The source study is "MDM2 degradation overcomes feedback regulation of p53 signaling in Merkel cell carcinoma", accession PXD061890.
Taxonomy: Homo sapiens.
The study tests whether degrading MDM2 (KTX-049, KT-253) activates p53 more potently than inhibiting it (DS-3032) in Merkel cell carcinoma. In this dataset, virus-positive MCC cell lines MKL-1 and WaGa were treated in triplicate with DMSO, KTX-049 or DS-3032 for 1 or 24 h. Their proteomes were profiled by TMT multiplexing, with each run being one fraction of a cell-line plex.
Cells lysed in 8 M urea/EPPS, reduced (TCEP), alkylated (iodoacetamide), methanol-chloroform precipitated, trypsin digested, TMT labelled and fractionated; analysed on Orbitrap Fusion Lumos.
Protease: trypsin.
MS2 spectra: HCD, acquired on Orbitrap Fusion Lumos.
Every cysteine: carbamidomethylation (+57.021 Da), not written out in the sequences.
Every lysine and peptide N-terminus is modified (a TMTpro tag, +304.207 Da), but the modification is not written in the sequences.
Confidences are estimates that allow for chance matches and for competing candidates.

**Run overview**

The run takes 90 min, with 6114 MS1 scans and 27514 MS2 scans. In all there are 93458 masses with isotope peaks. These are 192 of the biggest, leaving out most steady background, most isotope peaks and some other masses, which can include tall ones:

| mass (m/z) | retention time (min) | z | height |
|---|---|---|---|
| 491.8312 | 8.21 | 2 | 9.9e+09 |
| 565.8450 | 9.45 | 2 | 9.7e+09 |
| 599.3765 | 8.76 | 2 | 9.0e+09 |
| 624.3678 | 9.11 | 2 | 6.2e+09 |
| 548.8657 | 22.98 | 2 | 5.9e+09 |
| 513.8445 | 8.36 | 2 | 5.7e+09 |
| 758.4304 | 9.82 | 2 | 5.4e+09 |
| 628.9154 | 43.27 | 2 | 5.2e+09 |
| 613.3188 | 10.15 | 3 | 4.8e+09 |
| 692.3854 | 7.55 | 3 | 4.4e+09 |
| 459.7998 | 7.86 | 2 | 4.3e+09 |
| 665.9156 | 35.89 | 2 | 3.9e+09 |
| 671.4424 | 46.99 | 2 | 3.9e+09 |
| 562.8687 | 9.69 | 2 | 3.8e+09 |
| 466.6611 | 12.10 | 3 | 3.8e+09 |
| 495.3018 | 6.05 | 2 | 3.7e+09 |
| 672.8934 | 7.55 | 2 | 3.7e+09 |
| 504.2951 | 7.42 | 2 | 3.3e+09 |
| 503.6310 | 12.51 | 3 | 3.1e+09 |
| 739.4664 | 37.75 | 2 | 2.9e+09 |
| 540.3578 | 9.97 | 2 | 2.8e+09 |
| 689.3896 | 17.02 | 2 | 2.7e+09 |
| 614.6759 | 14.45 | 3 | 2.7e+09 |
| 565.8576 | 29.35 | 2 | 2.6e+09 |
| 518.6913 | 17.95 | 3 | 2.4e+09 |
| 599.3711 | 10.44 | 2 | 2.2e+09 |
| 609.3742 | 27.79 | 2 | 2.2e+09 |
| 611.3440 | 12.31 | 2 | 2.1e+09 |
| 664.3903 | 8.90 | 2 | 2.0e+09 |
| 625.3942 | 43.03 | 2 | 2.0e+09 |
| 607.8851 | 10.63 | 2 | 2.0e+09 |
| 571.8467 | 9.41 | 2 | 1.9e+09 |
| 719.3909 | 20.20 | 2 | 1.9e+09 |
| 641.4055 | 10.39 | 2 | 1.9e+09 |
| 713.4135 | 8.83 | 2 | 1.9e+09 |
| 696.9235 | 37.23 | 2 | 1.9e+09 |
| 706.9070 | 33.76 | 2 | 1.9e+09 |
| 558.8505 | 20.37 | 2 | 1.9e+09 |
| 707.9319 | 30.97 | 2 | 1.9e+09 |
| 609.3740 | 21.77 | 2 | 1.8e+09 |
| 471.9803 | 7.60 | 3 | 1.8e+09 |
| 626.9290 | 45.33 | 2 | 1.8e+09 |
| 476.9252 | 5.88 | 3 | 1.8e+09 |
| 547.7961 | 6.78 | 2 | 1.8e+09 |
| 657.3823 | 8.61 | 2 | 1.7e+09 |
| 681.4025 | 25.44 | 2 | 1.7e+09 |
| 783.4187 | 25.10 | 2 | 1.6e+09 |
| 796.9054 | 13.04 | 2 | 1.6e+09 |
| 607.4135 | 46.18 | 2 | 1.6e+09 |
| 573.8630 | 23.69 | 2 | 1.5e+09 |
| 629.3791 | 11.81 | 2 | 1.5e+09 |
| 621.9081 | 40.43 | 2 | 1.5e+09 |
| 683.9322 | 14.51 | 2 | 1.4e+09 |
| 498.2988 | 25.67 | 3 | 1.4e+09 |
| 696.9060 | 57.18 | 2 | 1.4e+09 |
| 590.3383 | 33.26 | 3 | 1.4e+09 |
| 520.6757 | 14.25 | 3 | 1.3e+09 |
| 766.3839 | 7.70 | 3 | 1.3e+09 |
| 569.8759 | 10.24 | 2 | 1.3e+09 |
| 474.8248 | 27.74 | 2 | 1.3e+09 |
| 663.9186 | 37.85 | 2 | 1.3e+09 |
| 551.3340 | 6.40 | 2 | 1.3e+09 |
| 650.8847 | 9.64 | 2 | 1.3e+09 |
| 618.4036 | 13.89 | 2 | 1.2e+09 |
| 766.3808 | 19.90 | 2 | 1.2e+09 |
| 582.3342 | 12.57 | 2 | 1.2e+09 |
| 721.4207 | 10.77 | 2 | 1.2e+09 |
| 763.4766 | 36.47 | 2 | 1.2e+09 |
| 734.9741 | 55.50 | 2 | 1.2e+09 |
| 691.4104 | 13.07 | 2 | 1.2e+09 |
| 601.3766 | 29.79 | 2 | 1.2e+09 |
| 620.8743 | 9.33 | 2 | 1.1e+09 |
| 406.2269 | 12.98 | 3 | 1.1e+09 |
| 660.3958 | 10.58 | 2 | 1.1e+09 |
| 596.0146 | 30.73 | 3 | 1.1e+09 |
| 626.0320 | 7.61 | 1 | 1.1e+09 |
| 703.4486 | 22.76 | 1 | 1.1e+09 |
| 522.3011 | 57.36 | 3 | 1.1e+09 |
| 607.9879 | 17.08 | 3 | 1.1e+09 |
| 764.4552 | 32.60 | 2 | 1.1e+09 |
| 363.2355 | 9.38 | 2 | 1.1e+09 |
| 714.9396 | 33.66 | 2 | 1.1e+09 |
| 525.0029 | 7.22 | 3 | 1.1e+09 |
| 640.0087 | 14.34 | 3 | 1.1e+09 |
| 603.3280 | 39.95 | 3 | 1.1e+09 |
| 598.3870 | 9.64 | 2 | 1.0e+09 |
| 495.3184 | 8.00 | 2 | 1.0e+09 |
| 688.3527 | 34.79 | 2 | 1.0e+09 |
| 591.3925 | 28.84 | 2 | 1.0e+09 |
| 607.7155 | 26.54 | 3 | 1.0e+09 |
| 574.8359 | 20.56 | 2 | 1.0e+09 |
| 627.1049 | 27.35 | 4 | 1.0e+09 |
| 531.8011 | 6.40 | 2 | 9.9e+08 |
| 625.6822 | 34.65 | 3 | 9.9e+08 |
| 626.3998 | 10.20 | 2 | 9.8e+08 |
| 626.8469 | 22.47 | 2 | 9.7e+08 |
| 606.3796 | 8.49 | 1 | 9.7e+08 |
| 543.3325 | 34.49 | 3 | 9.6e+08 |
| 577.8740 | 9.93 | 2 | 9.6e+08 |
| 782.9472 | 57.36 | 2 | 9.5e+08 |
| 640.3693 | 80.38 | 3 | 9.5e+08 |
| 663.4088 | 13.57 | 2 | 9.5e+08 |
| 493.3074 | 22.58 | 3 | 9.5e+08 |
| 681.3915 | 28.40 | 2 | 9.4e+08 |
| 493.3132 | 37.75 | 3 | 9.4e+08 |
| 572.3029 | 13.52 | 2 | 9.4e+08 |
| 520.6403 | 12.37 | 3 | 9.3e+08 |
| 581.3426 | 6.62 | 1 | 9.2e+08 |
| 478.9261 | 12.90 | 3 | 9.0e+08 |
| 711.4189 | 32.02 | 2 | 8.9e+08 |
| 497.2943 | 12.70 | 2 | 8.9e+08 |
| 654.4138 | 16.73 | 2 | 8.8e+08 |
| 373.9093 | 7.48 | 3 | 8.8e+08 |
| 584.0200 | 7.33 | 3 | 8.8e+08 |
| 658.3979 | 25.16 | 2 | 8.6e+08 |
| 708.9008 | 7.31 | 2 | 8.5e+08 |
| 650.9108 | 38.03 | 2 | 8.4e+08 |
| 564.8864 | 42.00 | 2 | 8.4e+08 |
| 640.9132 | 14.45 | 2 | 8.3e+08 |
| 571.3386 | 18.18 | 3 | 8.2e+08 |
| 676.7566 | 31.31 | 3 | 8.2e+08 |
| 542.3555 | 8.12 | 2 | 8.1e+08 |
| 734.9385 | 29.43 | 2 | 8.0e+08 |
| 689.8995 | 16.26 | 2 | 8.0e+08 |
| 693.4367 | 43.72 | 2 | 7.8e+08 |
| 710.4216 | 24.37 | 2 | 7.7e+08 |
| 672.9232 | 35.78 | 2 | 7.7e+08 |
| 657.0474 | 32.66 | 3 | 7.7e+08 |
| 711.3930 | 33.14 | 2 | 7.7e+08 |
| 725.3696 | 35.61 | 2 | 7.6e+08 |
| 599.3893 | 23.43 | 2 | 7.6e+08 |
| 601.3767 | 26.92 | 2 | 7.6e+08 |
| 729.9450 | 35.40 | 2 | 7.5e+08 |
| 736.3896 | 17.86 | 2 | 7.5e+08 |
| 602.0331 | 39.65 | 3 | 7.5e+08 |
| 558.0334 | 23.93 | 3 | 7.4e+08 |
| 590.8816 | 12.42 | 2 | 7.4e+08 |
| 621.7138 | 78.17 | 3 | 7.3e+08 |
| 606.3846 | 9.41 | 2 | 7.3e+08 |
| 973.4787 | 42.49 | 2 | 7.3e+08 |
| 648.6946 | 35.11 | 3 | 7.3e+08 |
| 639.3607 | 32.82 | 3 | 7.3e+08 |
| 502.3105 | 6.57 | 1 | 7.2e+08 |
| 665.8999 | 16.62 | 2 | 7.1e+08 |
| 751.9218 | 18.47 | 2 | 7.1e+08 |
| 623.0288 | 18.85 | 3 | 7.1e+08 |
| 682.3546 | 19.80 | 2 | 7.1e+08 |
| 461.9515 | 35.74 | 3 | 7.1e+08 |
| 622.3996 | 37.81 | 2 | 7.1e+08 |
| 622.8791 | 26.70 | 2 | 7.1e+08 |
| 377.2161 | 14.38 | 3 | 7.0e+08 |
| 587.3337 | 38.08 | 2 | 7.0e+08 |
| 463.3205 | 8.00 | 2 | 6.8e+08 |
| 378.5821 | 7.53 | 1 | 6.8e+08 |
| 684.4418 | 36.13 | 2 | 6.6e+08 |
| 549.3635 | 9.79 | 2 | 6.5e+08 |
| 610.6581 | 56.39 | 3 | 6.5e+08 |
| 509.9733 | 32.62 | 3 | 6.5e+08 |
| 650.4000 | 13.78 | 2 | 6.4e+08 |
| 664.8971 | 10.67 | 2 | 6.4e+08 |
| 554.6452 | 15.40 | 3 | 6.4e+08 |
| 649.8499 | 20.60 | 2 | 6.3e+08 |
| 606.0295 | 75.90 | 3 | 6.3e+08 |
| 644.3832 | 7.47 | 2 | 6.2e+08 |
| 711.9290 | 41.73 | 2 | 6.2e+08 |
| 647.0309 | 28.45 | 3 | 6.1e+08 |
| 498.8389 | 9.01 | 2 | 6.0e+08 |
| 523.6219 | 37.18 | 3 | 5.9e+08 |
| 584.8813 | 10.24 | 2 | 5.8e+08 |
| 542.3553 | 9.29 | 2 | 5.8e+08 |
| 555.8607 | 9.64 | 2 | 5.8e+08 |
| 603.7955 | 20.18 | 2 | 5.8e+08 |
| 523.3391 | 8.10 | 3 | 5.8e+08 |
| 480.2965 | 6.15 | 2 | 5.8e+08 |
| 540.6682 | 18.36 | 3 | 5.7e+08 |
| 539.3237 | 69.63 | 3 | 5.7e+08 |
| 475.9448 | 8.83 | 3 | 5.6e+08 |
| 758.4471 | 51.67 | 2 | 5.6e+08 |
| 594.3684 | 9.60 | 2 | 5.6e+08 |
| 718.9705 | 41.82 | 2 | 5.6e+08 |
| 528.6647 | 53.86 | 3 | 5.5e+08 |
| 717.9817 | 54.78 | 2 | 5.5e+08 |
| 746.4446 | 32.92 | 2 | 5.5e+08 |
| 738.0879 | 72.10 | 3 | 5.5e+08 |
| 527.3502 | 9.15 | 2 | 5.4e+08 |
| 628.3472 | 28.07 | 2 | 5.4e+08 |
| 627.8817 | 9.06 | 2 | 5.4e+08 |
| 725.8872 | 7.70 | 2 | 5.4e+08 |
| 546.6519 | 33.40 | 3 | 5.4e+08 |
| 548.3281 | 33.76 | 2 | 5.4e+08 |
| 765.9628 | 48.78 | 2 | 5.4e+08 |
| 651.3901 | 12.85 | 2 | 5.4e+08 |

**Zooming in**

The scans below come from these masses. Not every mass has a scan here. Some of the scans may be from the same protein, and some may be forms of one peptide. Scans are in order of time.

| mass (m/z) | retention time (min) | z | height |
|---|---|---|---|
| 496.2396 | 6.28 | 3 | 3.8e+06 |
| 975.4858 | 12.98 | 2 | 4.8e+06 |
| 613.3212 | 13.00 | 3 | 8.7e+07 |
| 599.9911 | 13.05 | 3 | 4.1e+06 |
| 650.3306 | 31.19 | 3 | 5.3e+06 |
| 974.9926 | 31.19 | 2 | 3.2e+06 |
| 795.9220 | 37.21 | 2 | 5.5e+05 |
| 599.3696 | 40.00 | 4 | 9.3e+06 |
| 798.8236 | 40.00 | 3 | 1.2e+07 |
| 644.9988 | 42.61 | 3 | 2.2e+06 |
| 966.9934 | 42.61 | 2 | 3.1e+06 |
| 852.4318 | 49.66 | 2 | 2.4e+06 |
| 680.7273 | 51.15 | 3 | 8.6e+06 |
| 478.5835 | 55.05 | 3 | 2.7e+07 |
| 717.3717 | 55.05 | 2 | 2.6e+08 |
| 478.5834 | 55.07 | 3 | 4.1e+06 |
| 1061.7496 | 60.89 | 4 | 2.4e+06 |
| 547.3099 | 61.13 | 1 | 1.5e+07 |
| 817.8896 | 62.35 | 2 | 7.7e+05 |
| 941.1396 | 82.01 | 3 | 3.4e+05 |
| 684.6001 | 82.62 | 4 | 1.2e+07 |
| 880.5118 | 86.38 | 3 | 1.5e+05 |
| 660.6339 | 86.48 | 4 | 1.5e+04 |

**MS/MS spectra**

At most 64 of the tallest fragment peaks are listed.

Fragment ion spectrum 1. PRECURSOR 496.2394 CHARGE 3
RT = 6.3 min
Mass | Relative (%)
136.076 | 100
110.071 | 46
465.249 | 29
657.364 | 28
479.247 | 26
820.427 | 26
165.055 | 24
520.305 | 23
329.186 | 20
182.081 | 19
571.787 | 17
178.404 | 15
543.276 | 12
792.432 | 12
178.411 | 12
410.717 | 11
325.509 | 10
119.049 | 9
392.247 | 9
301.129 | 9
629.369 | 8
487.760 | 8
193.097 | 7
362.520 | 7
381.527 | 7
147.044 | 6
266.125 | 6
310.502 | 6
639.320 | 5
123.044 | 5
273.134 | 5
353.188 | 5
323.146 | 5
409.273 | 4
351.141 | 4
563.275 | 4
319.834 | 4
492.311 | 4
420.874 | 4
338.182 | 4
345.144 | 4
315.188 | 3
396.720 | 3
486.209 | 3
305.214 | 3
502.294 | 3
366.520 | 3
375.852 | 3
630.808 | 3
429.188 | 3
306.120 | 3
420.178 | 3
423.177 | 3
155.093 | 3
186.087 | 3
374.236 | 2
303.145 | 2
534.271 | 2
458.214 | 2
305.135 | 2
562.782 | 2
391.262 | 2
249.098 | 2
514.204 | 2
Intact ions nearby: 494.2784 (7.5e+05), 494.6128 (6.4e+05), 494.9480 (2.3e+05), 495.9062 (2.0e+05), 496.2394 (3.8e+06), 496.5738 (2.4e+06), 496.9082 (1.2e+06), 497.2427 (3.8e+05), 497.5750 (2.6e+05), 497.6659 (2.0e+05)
Peak labels: {"y(1)": 182.08, "y(2)": 345.14, "b(1)": 392.25, "b(2)": 520.31, "b(3)": 657.36, "b(3)²⁺": 329.19, "b(4)": 820.43, "b(4)²⁺": 410.72, "b(5)²⁺": 479.25, "b(6)²⁺": 543.28, "b(7)²⁺": 571.79, "b(2)-H2O": 502.29, "b(6)-H2O²⁺": 534.27, "b(7)-H2O²⁺": 562.78, "b(7)-NH3²⁺": 563.28, "a(2)": 492.31, "a(3)": 629.37, "a(4)": 792.43, "int QG": 186.09, "int QH": 266.13, "int HY-CO": 273.13, "int HY": 301.13, "int HQG": 323.15, "int QHY": 429.19, "int YHQG": 486.21, "Imm-H": 110.07, "Imm-Y": 136.08, "tag ion": 305.21}
Candidate sequences:
1. SQHYHQGYY (99%)

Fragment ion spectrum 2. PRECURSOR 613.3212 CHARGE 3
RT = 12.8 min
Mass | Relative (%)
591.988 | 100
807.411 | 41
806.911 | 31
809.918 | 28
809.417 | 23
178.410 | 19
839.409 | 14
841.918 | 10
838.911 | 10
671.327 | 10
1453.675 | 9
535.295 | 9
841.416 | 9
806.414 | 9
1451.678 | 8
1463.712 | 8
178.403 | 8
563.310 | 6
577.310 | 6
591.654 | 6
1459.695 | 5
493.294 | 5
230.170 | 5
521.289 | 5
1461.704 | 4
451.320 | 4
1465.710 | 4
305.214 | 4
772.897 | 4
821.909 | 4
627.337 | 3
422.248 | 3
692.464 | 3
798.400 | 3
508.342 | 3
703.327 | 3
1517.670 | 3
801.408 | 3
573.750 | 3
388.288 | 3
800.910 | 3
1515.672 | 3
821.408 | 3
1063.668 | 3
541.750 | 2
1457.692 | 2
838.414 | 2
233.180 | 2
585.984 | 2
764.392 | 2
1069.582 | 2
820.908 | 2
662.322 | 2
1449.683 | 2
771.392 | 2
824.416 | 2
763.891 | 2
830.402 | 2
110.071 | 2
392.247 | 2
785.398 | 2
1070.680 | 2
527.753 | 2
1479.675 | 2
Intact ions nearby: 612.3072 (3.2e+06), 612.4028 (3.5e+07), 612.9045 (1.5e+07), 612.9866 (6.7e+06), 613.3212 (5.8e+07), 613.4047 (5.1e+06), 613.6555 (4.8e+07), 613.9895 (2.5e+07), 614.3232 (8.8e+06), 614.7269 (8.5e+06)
Peak labels: {"y(1)": 451.32, "y(3)": 692.46, "y(4)²⁺": 422.25, "y(6)": 1069.58, "y(6)²⁺": 535.30, "b(1)": 392.25, "b(2)": 521.29, "y(7)-NH3²⁺": 577.31, "a(2)": 493.29, "prec-CH4SO³⁺": 591.99, "tag ion": 305.21}
Candidate sequences:
1. SEM[Oxidation]TPEELQK and a sodium ion in place of a proton (+21.982 Da), position not fixed by the fragments (40%)
2. none of these (60%)

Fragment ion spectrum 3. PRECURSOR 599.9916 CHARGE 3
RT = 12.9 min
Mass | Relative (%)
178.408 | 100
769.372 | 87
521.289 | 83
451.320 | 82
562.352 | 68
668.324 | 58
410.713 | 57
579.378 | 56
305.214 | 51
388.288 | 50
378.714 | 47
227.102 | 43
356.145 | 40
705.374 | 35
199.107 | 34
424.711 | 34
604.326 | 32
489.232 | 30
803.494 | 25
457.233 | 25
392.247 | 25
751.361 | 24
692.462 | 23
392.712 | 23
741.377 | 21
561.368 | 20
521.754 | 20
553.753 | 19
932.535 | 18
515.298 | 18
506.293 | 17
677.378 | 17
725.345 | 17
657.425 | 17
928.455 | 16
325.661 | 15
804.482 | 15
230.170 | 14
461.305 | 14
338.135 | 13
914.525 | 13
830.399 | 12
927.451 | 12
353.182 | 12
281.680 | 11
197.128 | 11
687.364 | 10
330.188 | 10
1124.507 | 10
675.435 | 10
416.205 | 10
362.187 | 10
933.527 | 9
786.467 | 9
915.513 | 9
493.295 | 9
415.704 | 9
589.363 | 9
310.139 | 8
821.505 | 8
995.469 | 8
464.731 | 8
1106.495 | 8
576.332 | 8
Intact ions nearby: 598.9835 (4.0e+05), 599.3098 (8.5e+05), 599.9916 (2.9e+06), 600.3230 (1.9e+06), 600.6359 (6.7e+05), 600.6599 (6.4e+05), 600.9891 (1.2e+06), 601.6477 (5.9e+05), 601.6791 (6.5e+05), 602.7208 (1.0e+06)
Peak labels: {"y(1)": 451.32, "y(2)": 579.38, "y(3)": 692.46, "y(4)": 821.51, "y(5)": 932.54, "y(6)²⁺": 515.30, "b(1)": 392.25, "b(2)": 521.29, "b(3)": 668.32, "b(4)": 769.37, "b(7)": 1106.50, "y(2)-H2O": 561.37, "y(2)-NH3": 562.35, "y(2)-NH3²⁺": 281.68, "y(3)-NH3": 675.44, "y(4)-H2O": 803.49, "y(4)-NH3": 804.48, "y(5)-H2O": 914.53, "y(5)-NH3": 915.51, "y(6)-H2O²⁺": 506.29, "b(3)-CH4SO": 604.33, "b(4)-CH4SO": 705.37, "b(4)-H2O": 751.36, "a(2)": 493.30, "a(4)": 741.38, "int TP": 199.11, "int TPE[Dehydrated]": 310.14, "int PE[Dehydrated]E": 338.14, "tag ion": 305.21}
Candidate sequences:
1. SEM[Oxidation]TPE[Dehydrated]ELQK (60%)
2. SEM[Oxidation]TPEE[Dehydrated]LQK (30%)
3. none of these (10%)
These differ only in where the modification sits.

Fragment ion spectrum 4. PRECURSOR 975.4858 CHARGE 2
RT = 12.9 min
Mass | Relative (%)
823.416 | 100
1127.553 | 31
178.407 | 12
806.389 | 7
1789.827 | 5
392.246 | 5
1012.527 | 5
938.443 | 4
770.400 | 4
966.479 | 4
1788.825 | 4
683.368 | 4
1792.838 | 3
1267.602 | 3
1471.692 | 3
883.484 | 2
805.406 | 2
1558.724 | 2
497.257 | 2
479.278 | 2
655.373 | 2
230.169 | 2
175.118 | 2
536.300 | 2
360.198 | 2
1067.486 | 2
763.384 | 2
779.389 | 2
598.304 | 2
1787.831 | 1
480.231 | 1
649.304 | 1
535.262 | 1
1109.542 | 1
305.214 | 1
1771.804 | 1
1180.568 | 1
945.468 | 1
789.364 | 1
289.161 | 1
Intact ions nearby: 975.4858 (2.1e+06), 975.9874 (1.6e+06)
Peak labels: {"y(1)": 175.12, "y(2)": 289.16, "y(3)": 360.20, "y(4)": 497.26, "y(5)": 598.30, "y(7)": 823.42, "y(8)": 938.44, "y(9)": 1067.49, "y(10)": 1180.57, "y(11)": 1267.60, "y(13)": 1471.69, "y(14)": 1558.72, "b(1)": 392.25, "b(2)": 479.28, "b(3)": 536.30, "b(4)": 683.37, "b(5)": 770.40, "b(6)": 883.48, "b(7)": 1012.53, "b(8)": 1127.55, "y(4)-NH3": 480.23, "y(7)-H2O": 805.41, "y(7)-NH3": 806.39, "b(8)-H2O": 1109.54, "a(4)": 655.37, "prec-H2O²⁺": 966.48, "int PQTHA": 535.26, "int PQTHAN": 649.30, "tag ion": 305.21}
Candidate sequences:
1. SSGFSLEDPQTHANR (99%)

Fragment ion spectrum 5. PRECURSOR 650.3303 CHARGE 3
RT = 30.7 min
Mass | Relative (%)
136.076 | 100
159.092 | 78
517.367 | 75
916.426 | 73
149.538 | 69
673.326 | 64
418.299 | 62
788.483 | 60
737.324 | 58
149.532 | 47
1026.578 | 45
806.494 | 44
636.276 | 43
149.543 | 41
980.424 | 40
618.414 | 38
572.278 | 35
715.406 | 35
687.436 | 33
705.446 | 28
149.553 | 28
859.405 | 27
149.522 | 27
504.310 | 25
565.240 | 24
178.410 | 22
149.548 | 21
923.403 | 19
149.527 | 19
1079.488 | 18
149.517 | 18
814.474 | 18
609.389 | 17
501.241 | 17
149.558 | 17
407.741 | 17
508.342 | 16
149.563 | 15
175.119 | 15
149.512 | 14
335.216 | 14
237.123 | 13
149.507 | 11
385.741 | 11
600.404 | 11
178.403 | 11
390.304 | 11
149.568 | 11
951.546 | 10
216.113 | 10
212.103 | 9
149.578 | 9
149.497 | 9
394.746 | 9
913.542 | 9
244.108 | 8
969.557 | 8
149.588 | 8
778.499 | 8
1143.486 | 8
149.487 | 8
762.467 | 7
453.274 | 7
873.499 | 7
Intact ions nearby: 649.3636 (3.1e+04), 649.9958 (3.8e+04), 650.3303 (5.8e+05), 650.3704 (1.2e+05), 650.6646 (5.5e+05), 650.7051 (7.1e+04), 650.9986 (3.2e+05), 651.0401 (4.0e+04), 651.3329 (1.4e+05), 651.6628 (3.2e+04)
Peak labels: {"y(1)": 175.12, "y(4)": 565.24, "y(5)": 636.28, "y(6)": 737.32, "y(7)": 923.40, "y(8)": 980.42, "y(9)": 1143.49, "b(1)": 418.30, "b(2)": 517.37, "b(3)": 618.41, "b(4)": 705.45, "b(5)": 806.49, "b(6)": 969.56, "b(7)": 1026.58, "y(4)-CH4SO": 501.24, "y(5)-CH4SO": 572.28, "y(6)-CH4SO": 673.33, "y(7)-CH4SO": 859.41, "y(8)-CH4SO": 916.43, "y(9)-CH4SO": 1079.49, "b(3)-H2O": 600.40, "b(4)-H2O": 687.44, "b(5)-H2O": 788.48, "b(6)-H2O": 951.55, "a(1)": 390.30, "a(5)": 778.50, "int GW-CO": 216.11, "int GW": 244.11, "Imm-Y": 136.08, "Imm-W": 159.09}
Candidate sequences:
1. IVTSTYGWTANM[Oxidation]ER (99%)

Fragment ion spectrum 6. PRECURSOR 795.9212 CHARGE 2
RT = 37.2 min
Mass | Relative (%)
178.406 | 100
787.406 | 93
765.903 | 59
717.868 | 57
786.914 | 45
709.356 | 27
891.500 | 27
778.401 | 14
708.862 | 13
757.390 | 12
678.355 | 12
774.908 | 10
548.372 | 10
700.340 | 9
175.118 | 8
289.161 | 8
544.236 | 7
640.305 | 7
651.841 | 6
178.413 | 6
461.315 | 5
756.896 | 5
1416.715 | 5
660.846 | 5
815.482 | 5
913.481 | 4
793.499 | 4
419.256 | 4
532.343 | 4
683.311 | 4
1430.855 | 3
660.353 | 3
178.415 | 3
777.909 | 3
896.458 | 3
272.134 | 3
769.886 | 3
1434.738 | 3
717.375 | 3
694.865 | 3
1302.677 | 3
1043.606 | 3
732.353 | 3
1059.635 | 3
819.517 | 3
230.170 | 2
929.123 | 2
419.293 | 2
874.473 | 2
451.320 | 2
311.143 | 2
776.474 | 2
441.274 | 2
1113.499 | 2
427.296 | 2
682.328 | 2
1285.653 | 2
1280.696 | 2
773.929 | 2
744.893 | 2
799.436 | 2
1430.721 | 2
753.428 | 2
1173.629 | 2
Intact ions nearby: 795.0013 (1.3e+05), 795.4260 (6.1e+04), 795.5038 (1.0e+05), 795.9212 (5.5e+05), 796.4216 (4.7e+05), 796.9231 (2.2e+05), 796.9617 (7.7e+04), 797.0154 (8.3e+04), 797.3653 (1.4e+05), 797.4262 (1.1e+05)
Peak labels: {"y(1)": 175.12, "y(2)": 289.16, "y(5)": 678.36, "b(1)": 461.32, "b(4)": 776.47, "b(5)": 913.48, "b(7)": 1173.63, "b(8)": 1302.68, "b(8)²⁺": 651.84, "b(9)": 1416.72, "b(9)²⁺": 708.86, "y(2)-NH3": 272.13, "y(9)-NH3": 1113.50, "b(5)-NH3": 896.46, "b(8)-NH3": 1285.65, "prec-H2O²⁺": 786.91, "prec-NH3²⁺": 787.41}
Candidate sequences:
1. RAPFDLFENR + a sodium ion in place of a proton (+21.982 Da) (site open) (75%)
2. none of these (25%)

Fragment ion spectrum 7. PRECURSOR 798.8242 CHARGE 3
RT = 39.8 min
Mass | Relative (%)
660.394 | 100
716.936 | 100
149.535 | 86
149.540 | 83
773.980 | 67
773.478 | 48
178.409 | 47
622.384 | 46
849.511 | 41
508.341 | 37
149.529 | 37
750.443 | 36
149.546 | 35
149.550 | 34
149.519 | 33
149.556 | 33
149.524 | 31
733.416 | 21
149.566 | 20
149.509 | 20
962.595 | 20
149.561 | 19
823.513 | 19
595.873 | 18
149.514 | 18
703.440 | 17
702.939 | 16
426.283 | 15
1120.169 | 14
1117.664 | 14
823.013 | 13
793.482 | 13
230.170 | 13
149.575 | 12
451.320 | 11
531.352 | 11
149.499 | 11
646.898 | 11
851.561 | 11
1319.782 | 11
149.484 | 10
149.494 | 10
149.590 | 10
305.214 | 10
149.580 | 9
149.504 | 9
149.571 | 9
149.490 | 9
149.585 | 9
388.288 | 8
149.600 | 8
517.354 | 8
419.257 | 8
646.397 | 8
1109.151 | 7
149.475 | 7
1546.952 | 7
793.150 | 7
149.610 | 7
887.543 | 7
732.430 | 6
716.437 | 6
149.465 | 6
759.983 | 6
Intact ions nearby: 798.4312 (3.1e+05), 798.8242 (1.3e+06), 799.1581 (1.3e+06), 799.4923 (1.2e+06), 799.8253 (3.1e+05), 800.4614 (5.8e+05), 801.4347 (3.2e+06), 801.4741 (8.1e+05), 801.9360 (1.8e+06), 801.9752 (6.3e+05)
Peak labels: {"y(1)": 451.32, "y(2)": 508.34, "y(3)": 622.38, "y(4)": 750.44, "y(5)": 849.51, "y(6)": 962.60, "b(1)": 419.26, "b(2)": 851.56, "b(2)²⁺": 426.28, "b(4)²⁺": 531.35, "b(5)²⁺": 595.87, "b(6)": 1319.78, "b(6)²⁺": 660.39, "b(7)²⁺": 716.94, "b(8)²⁺": 773.48, "b(9)²⁺": 823.01, "y(4)-H2O": 732.43, "y(4)-NH3": 733.42, "prec-NH3³⁺": 793.15, "tag ion": 305.21, "b(8)²⁺ iso1": 773.98, "prec-NH3³⁺ iso1": 793.48, "b(9)²⁺ iso1": 823.51}
Candidate sequences:
1. NKPIEEIIVQNGK (99%)

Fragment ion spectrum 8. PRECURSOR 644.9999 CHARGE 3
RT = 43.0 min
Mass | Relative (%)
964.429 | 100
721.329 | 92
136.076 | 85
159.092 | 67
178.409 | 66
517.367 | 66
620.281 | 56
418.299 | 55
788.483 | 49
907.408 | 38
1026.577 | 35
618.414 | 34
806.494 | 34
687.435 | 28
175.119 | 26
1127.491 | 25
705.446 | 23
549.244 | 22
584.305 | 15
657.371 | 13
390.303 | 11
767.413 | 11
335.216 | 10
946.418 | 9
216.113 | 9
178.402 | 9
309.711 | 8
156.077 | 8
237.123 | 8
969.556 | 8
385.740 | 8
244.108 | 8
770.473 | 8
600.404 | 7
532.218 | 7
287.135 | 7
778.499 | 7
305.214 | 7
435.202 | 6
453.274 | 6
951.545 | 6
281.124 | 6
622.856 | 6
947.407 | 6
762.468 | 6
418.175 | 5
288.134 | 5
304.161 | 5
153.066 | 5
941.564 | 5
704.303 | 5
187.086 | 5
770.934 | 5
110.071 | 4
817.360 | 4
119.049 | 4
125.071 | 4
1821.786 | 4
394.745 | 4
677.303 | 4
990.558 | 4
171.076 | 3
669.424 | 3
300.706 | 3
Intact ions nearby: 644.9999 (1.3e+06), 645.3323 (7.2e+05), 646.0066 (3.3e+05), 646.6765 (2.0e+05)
Compared with scan 5, the neutral mass is about 15.99 Da lighter. The peaks in common include scan 5's b(1), b(2), b(3), b(4), b(5), b(6), b(7) and y(1). Shifted by that mass: that scan's y(4) to 549.24, y(5) to 620.28, y(6) to 721.33, y(7) to 907.41, y(8) to 964.43.
Peak labels: {"y(1)": 175.12, "y(2)": 304.16, "y(3)": 435.20, "y(4)": 549.24, "y(5)": 620.28, "y(6)": 721.33, "y(7)": 907.41, "y(8)": 964.43, "y(9)": 1127.49, "b(1)": 418.30, "b(2)": 517.37, "b(3)": 618.41, "b(4)": 705.45, "b(5)": 806.49, "b(6)": 969.56, "b(7)": 1026.58, "y(2)-NH3": 287.14, "y(3)-NH3": 418.18, "y(4)-NH3": 532.22, "y(6)-NH3": 704.30, "y(8)-H2O": 946.42, "y(8)-NH3": 947.41, "b(3)-H2O": 600.40, "b(4)-H2O": 687.44, "b(5)-H2O": 788.48, "b(6)-H2O": 951.55, "a(1)": 390.30, "a(5)": 778.50, "a(6)": 941.56, "int GW-CO": 216.11, "int GW": 244.11, "int WT": 288.13, "Imm-Y": 136.08, "Imm-W": 159.09, "tag ion": 305.21}
Candidate sequences:
1. IVTSTYGWTANMER (99%)

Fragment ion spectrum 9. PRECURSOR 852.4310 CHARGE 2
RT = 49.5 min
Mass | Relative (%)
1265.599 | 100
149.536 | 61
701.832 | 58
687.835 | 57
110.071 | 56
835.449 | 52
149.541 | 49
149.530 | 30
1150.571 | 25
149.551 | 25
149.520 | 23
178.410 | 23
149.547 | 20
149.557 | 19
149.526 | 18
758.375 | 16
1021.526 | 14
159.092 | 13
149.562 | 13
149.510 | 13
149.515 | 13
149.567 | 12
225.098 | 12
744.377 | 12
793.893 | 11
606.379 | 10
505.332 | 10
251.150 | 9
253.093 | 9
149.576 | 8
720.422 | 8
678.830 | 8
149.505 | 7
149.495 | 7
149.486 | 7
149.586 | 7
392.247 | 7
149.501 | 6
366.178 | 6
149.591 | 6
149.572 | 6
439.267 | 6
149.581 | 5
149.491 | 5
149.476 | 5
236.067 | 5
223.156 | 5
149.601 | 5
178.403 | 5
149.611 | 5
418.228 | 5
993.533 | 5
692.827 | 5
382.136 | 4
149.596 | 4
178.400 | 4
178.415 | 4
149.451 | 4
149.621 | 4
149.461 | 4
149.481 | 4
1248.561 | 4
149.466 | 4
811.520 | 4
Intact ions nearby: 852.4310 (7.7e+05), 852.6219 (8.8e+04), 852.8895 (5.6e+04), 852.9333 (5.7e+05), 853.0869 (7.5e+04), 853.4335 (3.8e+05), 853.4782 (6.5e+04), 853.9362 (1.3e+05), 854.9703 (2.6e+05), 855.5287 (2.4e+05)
Peak labels: {"y(4)": 439.27, "b(1)": 392.25, "b(2)": 505.33, "b(3)": 606.38, "b(4)": 720.42, "b(5)": 835.45, "b(6)": 1021.53, "b(7)": 1150.57, "b(8)": 1265.60, "b(9)²⁺": 701.83, "b(10)²⁺": 758.38, "b(11)²⁺": 793.89, "b(8)-NH3": 1248.56, "b(9)-H2O²⁺": 692.83, "a(6)": 993.53, "int HL-CO": 223.16, "int DH-CO": 225.10, "int HL": 251.15, "int DH": 253.09, "int DHL": 366.18, "int EDH": 382.14, "Imm-H": 110.07, "Imm-W": 159.09}
Candidate sequences:
1. SLTNDWEDHLAV (99%)

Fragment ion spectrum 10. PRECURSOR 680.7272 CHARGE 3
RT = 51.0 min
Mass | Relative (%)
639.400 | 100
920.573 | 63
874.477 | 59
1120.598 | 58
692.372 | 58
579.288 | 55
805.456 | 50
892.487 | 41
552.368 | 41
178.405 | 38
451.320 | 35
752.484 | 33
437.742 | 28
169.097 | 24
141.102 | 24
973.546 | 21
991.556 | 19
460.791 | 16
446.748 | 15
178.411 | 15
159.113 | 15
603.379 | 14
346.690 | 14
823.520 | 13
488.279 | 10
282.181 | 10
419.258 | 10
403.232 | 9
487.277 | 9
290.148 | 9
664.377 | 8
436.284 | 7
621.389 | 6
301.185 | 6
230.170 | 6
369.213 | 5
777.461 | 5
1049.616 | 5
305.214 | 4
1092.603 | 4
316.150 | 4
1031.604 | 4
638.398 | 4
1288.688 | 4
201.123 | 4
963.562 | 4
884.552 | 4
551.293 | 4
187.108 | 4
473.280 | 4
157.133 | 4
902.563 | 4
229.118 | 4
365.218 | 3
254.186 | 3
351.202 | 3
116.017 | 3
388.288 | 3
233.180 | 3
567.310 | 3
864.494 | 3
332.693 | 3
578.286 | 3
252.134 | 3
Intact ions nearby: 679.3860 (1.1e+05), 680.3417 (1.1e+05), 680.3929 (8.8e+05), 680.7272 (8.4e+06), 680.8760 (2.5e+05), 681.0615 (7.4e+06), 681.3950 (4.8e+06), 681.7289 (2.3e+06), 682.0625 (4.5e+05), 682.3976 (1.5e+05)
Peak labels: {"y(1)": 451.32, "y(2)": 552.37, "y(3)": 639.40, "y(4)": 752.48, "y(5)": 823.52, "y(6)": 920.57, "y(6)²⁺": 460.79, "y(7)": 1049.62, "b(1)": 419.26, "b(2)": 579.29, "b(3)": 692.37, "b(4)": 805.46, "b(5)": 892.49, "b(6)": 991.56, "b(7)": 1120.60, "b(9)": 1288.69, "y(3)-H2O": 621.39, "y(6)-H2O": 902.56, "y(7)-H2O": 1031.60, "b(5)-H2O": 874.48, "b(6)-H2O": 973.55, "a(2)": 551.29, "a(3)": 664.38, "a(4)": 777.46, "a(5)": 864.49, "a(6)": 963.56, "a(7)": 1092.60, "int PA-CO": 141.10, "int SV-CO": 159.11, "int PA": 169.10, "int SV": 187.11, "int LS": 201.12, "int VE": 229.12, "int PAI": 282.18, "int SVE": 316.15, "int PAIS": 369.21, "tag ion": 305.21}
Candidate sequences:
1. NCLLSVEPAISTK (99%)

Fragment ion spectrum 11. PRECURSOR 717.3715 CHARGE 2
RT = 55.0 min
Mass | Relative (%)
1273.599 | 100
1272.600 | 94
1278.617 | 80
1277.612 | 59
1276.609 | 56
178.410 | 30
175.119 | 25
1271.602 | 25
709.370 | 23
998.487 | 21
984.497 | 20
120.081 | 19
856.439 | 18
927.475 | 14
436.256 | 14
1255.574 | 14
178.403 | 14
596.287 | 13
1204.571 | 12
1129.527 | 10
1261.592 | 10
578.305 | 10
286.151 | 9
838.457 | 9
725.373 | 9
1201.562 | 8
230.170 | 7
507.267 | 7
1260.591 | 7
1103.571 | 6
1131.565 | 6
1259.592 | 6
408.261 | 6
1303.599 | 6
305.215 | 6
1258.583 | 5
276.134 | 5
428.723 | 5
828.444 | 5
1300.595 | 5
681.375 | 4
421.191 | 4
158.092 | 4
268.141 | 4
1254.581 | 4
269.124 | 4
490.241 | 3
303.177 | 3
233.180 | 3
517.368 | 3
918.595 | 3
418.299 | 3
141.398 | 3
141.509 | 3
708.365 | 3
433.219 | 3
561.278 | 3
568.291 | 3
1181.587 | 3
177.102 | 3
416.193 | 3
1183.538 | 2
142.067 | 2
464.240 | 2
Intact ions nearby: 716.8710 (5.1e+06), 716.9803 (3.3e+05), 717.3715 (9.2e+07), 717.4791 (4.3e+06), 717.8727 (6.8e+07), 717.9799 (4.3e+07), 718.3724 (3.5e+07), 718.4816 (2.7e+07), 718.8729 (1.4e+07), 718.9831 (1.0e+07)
Peak labels: {"y(1)": 175.12, "y(2)": 303.18, "y(4)": 507.27, "y(5)": 578.31, "y(6)": 725.37, "y(7)": 838.46, "y(8)": 998.49, "b(1)": 436.26, "b(2)": 596.29, "b(3)": 709.37, "b(4)": 856.44, "b(5)": 927.48, "b(6)": 984.50, "b(7)": 1131.57, "y(1)-NH3": 158.09, "y(2)-NH3": 286.15, "y(3)-NH3": 433.22, "y(4)-NH3": 490.24, "y(5)-NH3": 561.28, "a(1)": 408.26, "a(2)": 568.29, "a(3)": 681.38, "a(4)": 828.44, "a(7)": 1103.57, "prec-H2O²⁺": 708.37, "int FAG": 276.13, "int CLF": 421.19, "Imm-F": 120.08, "tag ion": 305.22}
Candidate sequences:
1. MCLFAGFQR (99%)

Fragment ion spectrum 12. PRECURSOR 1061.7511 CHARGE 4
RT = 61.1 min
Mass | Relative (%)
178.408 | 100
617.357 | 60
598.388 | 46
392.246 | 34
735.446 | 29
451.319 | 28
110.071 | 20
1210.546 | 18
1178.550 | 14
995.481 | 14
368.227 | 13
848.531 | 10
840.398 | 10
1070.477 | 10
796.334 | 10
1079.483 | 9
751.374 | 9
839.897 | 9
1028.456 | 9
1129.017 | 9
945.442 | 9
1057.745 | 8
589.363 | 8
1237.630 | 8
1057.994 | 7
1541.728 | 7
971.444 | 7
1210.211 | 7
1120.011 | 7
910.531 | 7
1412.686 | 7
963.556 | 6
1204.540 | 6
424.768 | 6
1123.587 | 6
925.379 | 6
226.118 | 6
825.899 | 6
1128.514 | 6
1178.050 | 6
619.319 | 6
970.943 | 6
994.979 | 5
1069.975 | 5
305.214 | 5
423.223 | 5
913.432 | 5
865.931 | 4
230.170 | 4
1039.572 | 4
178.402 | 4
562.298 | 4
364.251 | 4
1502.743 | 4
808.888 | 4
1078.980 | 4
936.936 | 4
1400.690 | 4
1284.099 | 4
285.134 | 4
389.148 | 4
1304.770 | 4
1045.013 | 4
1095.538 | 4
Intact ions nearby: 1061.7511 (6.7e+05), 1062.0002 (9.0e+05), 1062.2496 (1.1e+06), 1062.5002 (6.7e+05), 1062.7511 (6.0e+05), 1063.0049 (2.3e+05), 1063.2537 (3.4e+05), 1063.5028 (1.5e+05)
Peak labels: {"y(1)": 451.32, "y(2)": 598.39, "y(3)": 735.45, "y(3)²⁺": 368.23, "y(4)": 848.53, "y(4)²⁺": 424.77, "y(5)": 963.56, "y(6)": 1123.59, "y(6)²⁺": 562.30, "y(7)": 1237.63, "y(7)²⁺": 619.32, "y(8)": 1400.69, "y(9)²⁺": 751.37, "y(10)²⁺": 808.89, "y(12)²⁺": 945.44, "y(13)²⁺": 994.98, "b(1)": 392.25, "b(3)": 617.36, "b(6)": 910.53, "b(7)": 1039.57, "b(10)": 1412.69, "b(11)": 1541.73, "b(12)²⁺": 839.90, "b(13)²⁺": 913.43, "b(14)²⁺": 970.94, "b(15)²⁺": 1028.46, "b(16)²⁺": 1078.98, "b(17)²⁺": 1128.51, "b(18)²⁺": 1178.05, "y(12)-NH3²⁺": 936.94, "b(16)-H2O²⁺": 1069.98, "b(16)-NH3²⁺": 1070.48, "b(17)-NH3²⁺": 1120.01, "a(1)": 364.25, "a(3)": 589.36, "int PQ": 226.12, "int HF": 285.13, "int CLD": 389.15, "int PPVE": 423.22, "Imm-H": 110.07, "tag ion": 305.21, "b(12)²⁺ iso1": 840.40, "b(14)²⁺ iso1": 971.44, "b(16)²⁺ iso1": 1079.48, "b(17)²⁺ iso1": 1129.02, "b(18)²⁺ iso1": 1178.55}
Candidate sequences:
1. SPQPPVEEEDEHFDDTVVCLDTYNCDLHFK (99%)

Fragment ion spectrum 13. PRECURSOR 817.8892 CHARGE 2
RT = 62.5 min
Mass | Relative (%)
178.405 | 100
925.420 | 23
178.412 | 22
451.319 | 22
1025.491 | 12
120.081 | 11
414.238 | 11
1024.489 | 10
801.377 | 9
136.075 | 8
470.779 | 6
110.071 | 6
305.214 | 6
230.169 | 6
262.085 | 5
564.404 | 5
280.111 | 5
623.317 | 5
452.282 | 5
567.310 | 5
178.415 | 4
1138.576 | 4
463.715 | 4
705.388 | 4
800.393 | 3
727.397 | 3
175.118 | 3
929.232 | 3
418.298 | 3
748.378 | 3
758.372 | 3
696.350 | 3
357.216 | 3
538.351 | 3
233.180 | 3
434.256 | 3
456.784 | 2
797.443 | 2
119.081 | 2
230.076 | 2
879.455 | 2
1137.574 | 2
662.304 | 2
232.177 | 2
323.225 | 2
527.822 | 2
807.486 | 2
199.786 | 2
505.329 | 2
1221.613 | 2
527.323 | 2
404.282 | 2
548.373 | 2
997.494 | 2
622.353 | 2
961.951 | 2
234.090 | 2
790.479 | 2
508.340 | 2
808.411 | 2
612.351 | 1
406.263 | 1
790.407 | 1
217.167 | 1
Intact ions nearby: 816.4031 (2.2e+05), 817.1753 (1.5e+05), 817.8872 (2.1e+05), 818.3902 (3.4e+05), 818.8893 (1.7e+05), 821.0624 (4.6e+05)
Peak labels: {"b(1)": 452.28, "b(2)": 567.31, "b(3)": 696.35, "b(5)": 925.42, "b(6)": 1024.49, "b(7)": 1137.57, "Imm-F": 120.08, "tag ion": 305.21, "b(6) iso1": 1025.49}
Candidate sequences:
1. FDENDVITCFA (99%)

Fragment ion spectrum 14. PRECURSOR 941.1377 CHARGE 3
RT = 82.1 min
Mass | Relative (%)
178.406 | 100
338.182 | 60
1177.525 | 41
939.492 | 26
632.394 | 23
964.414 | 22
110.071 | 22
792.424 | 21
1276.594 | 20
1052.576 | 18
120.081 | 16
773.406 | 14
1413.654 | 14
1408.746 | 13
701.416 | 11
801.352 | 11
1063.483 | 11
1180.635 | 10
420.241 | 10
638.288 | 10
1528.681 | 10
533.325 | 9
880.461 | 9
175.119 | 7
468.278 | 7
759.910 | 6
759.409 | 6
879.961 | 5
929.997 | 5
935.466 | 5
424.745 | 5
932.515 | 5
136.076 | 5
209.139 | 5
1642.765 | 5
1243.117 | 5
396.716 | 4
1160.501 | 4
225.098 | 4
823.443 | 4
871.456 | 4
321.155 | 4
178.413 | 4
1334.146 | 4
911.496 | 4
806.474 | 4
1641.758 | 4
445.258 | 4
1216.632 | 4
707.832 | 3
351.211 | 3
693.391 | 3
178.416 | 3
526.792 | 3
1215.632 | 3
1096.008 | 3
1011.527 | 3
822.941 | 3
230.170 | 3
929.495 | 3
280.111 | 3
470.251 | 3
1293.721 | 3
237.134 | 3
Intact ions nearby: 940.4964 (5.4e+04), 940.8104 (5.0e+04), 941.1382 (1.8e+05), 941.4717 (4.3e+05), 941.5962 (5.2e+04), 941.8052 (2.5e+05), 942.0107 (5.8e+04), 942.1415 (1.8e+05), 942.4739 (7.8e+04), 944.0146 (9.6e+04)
Peak labels: {"y(1)": 175.12, "y(2)": 338.18, "y(5)": 638.29, "y(6)": 801.35, "y(7)": 964.41, "y(8)": 1063.48, "y(9)": 1177.53, "y(10)": 1276.59, "y(11)": 1413.65, "y(12)": 1528.68, "y(13)": 1641.76, "b(1)": 420.24, "b(2)": 533.33, "b(3)": 632.39, "b(4)": 792.42, "b(5)": 939.49, "b(6)": 1052.58, "b(7)": 1180.64, "b(8)": 1293.72, "b(9)": 1408.75, "b(10)²⁺": 773.41, "b(11)²⁺": 822.94, "b(12)²⁺": 879.96, "b(13)²⁺": 929.50, "y(2)-NH3": 321.16, "y(9)-NH3": 1160.50, "b(12)-NH3²⁺": 871.46, "a(5)": 911.50, "prec-NH3³⁺": 935.47, "int HV-CO": 209.14, "int HV": 237.13, "Imm-H": 110.07, "Imm-F": 120.08, "Imm-Y": 136.08, "b(11)²⁺ iso1": 823.44, "b(12)²⁺ iso1": 880.46, "b(13)²⁺ iso1": 930.00, "y(13) iso1": 1642.77}
Candidate sequences:
1. DLVCFLQLDHVNVYYGQDYR (99%)

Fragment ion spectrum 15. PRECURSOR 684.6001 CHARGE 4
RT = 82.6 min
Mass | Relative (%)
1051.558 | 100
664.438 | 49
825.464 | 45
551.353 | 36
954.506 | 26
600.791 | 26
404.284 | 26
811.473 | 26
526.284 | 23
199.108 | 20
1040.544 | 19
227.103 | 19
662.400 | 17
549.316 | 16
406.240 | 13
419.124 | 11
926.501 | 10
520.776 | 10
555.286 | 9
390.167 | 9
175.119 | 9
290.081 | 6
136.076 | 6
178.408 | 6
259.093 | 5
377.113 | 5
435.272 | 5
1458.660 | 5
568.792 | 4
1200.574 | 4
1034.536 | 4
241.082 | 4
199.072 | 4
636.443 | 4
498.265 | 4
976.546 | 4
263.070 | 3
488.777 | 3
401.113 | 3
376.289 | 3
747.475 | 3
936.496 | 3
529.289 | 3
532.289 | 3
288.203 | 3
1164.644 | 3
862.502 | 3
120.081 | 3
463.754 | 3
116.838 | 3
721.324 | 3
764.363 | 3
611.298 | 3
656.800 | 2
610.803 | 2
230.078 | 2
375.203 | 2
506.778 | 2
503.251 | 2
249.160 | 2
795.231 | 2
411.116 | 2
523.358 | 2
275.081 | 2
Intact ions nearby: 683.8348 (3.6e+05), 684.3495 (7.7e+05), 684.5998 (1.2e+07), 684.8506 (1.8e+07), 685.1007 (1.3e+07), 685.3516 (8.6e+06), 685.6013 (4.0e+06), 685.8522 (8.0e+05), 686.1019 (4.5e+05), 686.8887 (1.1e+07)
Peak labels: {"y(1)": 175.12, "y(2)": 288.20, "y(3)": 435.27, "y(4)": 549.32, "y(5)": 662.40, "y(6)": 825.46, "y(7)": 954.51, "y(8)": 1051.56, "y(8)²⁺": 526.28, "y(9)": 1164.64, "b(1)": 404.28, "b(2)": 551.35, "b(3)": 664.44, "b(4)": 811.47, "b(5)": 926.50, "b(6)": 1040.54, "b(7)": 1200.57, "b(9)": 1458.66, "y(4)-NH3": 532.29, "y(7)-H2O": 936.50, "y(8)-NH3": 1034.54, "b(4)-CH4SO": 747.48, "b(5)-CH4SO": 862.50, "b(6)-CH4SO": 976.55, "a(1)": 376.29, "a(2)": 523.36, "a(3)": 636.44, "int PE-CO": 199.11, "int PE": 227.10, "int DN": 230.08, "int EE-H2O": 241.08, "int EE": 259.09, "int M[Oxidation]D": 263.07, "int NC": 275.08, "int CE": 290.08, "int LNF": 375.20, "int M[Oxidation]DN": 377.11, "int PEY": 390.17, "int CEE-H2O": 401.11, "int CEE": 419.12, "int IPEY": 503.25, "int PEYLNF": 764.36, "Imm-F": 120.08, "Imm-Y": 136.08}
Candidate sequences:
1. VFIM[Oxidation]DNCEELIPEYLNFIR (99%)

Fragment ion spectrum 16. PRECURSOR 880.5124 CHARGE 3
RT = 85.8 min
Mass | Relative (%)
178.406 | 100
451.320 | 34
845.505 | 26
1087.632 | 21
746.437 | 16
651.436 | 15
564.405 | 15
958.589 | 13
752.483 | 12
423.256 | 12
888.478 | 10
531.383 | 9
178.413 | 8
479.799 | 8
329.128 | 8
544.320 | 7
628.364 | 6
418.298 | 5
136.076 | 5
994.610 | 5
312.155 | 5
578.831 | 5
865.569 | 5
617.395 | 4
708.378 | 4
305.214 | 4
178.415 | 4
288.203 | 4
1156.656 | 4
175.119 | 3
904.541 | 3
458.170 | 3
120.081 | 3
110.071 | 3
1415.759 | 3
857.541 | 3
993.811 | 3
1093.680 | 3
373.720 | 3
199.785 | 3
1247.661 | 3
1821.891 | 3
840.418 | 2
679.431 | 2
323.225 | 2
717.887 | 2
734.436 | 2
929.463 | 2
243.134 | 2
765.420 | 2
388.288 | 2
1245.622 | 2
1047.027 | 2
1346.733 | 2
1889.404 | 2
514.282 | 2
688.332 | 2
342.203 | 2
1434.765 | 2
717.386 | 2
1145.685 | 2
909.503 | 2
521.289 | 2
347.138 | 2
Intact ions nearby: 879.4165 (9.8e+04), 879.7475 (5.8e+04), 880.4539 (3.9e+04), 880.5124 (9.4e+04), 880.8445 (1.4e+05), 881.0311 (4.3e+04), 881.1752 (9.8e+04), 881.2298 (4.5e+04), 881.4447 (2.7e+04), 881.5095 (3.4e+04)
Peak labels: {"y(1)": 451.32, "y(2)": 564.41, "y(3)": 651.44, "y(4)": 752.48, "y(5)": 865.57, "y(6)": 994.61, "y(7)": 1093.68, "b(1)": 418.30, "b(3)": 617.40, "b(4)": 746.44, "b(5)": 845.51, "b(6)": 958.59, "b(7)": 1087.63, "b(8)": 1247.66, "b(9)": 1346.73, "b(10)-H2O": 1415.76, "int CVS-H2O": 329.13, "int EVL": 342.20, "int CVS": 347.14, "tag ion": 305.21}
Candidate sequences:
1. LQAEVLECVSLVELTSLK (99%)

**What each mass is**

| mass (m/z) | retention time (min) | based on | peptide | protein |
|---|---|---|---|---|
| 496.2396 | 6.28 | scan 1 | SQHYHQGYY | HNRNPU |
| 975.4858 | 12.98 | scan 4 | SSGFSLEDPQTHANR | HSP90AA1 |
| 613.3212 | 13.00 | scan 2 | SEM[Oxidation]TPEELQK with a sodium ion in place of a proton (+21.982 Da); the site is not settled (only a guess) | SNRPD2, if the peptide is right |
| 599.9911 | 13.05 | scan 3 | SEM[Oxidation]TPE[Dehydrated]ELQK (site uncertain) | SNRPD2 |
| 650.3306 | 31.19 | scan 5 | IVTSTYGWTANM[Oxidation]ER | HSP90AA1 (or a close relative) |
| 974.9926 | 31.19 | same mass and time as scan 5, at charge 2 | IVTSTYGWTANM[Oxidation]ER | HSP90AA1 (or a close relative) |
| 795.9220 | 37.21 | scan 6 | RAPFDLFENR + a sodium ion in place of a proton (+21.982 Da) (site open) (uncertain) | HSP90AA1, if the peptide is right |
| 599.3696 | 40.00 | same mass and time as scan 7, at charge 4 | NKPIEEIIVQNGK | GDI2 |
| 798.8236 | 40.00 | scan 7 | NKPIEEIIVQNGK | GDI2 |
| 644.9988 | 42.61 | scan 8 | IVTSTYGWTANMER | HSP90AA1 (or a close relative) |
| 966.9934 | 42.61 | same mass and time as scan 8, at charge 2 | IVTSTYGWTANMER | HSP90AA1 (or a close relative) |
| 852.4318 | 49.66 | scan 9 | SLTNDWEDHLAV | HSP90AA1 (or a close relative) |
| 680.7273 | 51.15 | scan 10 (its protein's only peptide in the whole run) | NCLLSVEPAISTK | TTL (rests on one peptide) |
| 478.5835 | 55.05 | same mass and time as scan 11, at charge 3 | MCLFAGFQR | HNRNPU |
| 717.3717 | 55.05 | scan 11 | MCLFAGFQR | HNRNPU |
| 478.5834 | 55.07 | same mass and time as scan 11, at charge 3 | MCLFAGFQR | HNRNPU |
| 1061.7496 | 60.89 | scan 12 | SPQPPVEEEDEHFDDTVVCLDTYNCDLHFK | HNRNPU |
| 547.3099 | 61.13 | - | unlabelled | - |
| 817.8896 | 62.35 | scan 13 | FDENDVITCFA | HNRNPU |
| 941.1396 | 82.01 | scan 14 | DLVCFLQLDHVNVYYGQDYR | RAPH1 |
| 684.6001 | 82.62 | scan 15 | VFIM[Oxidation]DNCEELIPEYLNFIR | HSP90AA1 |
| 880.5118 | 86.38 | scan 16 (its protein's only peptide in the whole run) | LQAEVLECVSLVELTSLK | APRT (rests on one peptide) |
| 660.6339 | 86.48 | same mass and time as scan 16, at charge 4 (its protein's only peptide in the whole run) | LQAEVLECVSLVELTSLK | APRT (rests on one peptide) |

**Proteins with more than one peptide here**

- Scans 1, 11, 12 and 13: 4 peptides of Heterogeneous nuclear ribonucleoprotein U (HNRNPU, Q00839). These scans cover residues 271-300, 400-410, 593-601 and 817-825 of its 825 residues.
- Scans 4, 5, 8, 9 and 15: 4 peptides of Heat shock protein HSP 90-alpha (HSP90AA1, P07900). These scans cover residues 315-326, 368-386, 599-612 and 673-687 of its 732 residues. 2 of the peptides could also come from a close relative. Scan 6 may belong here too.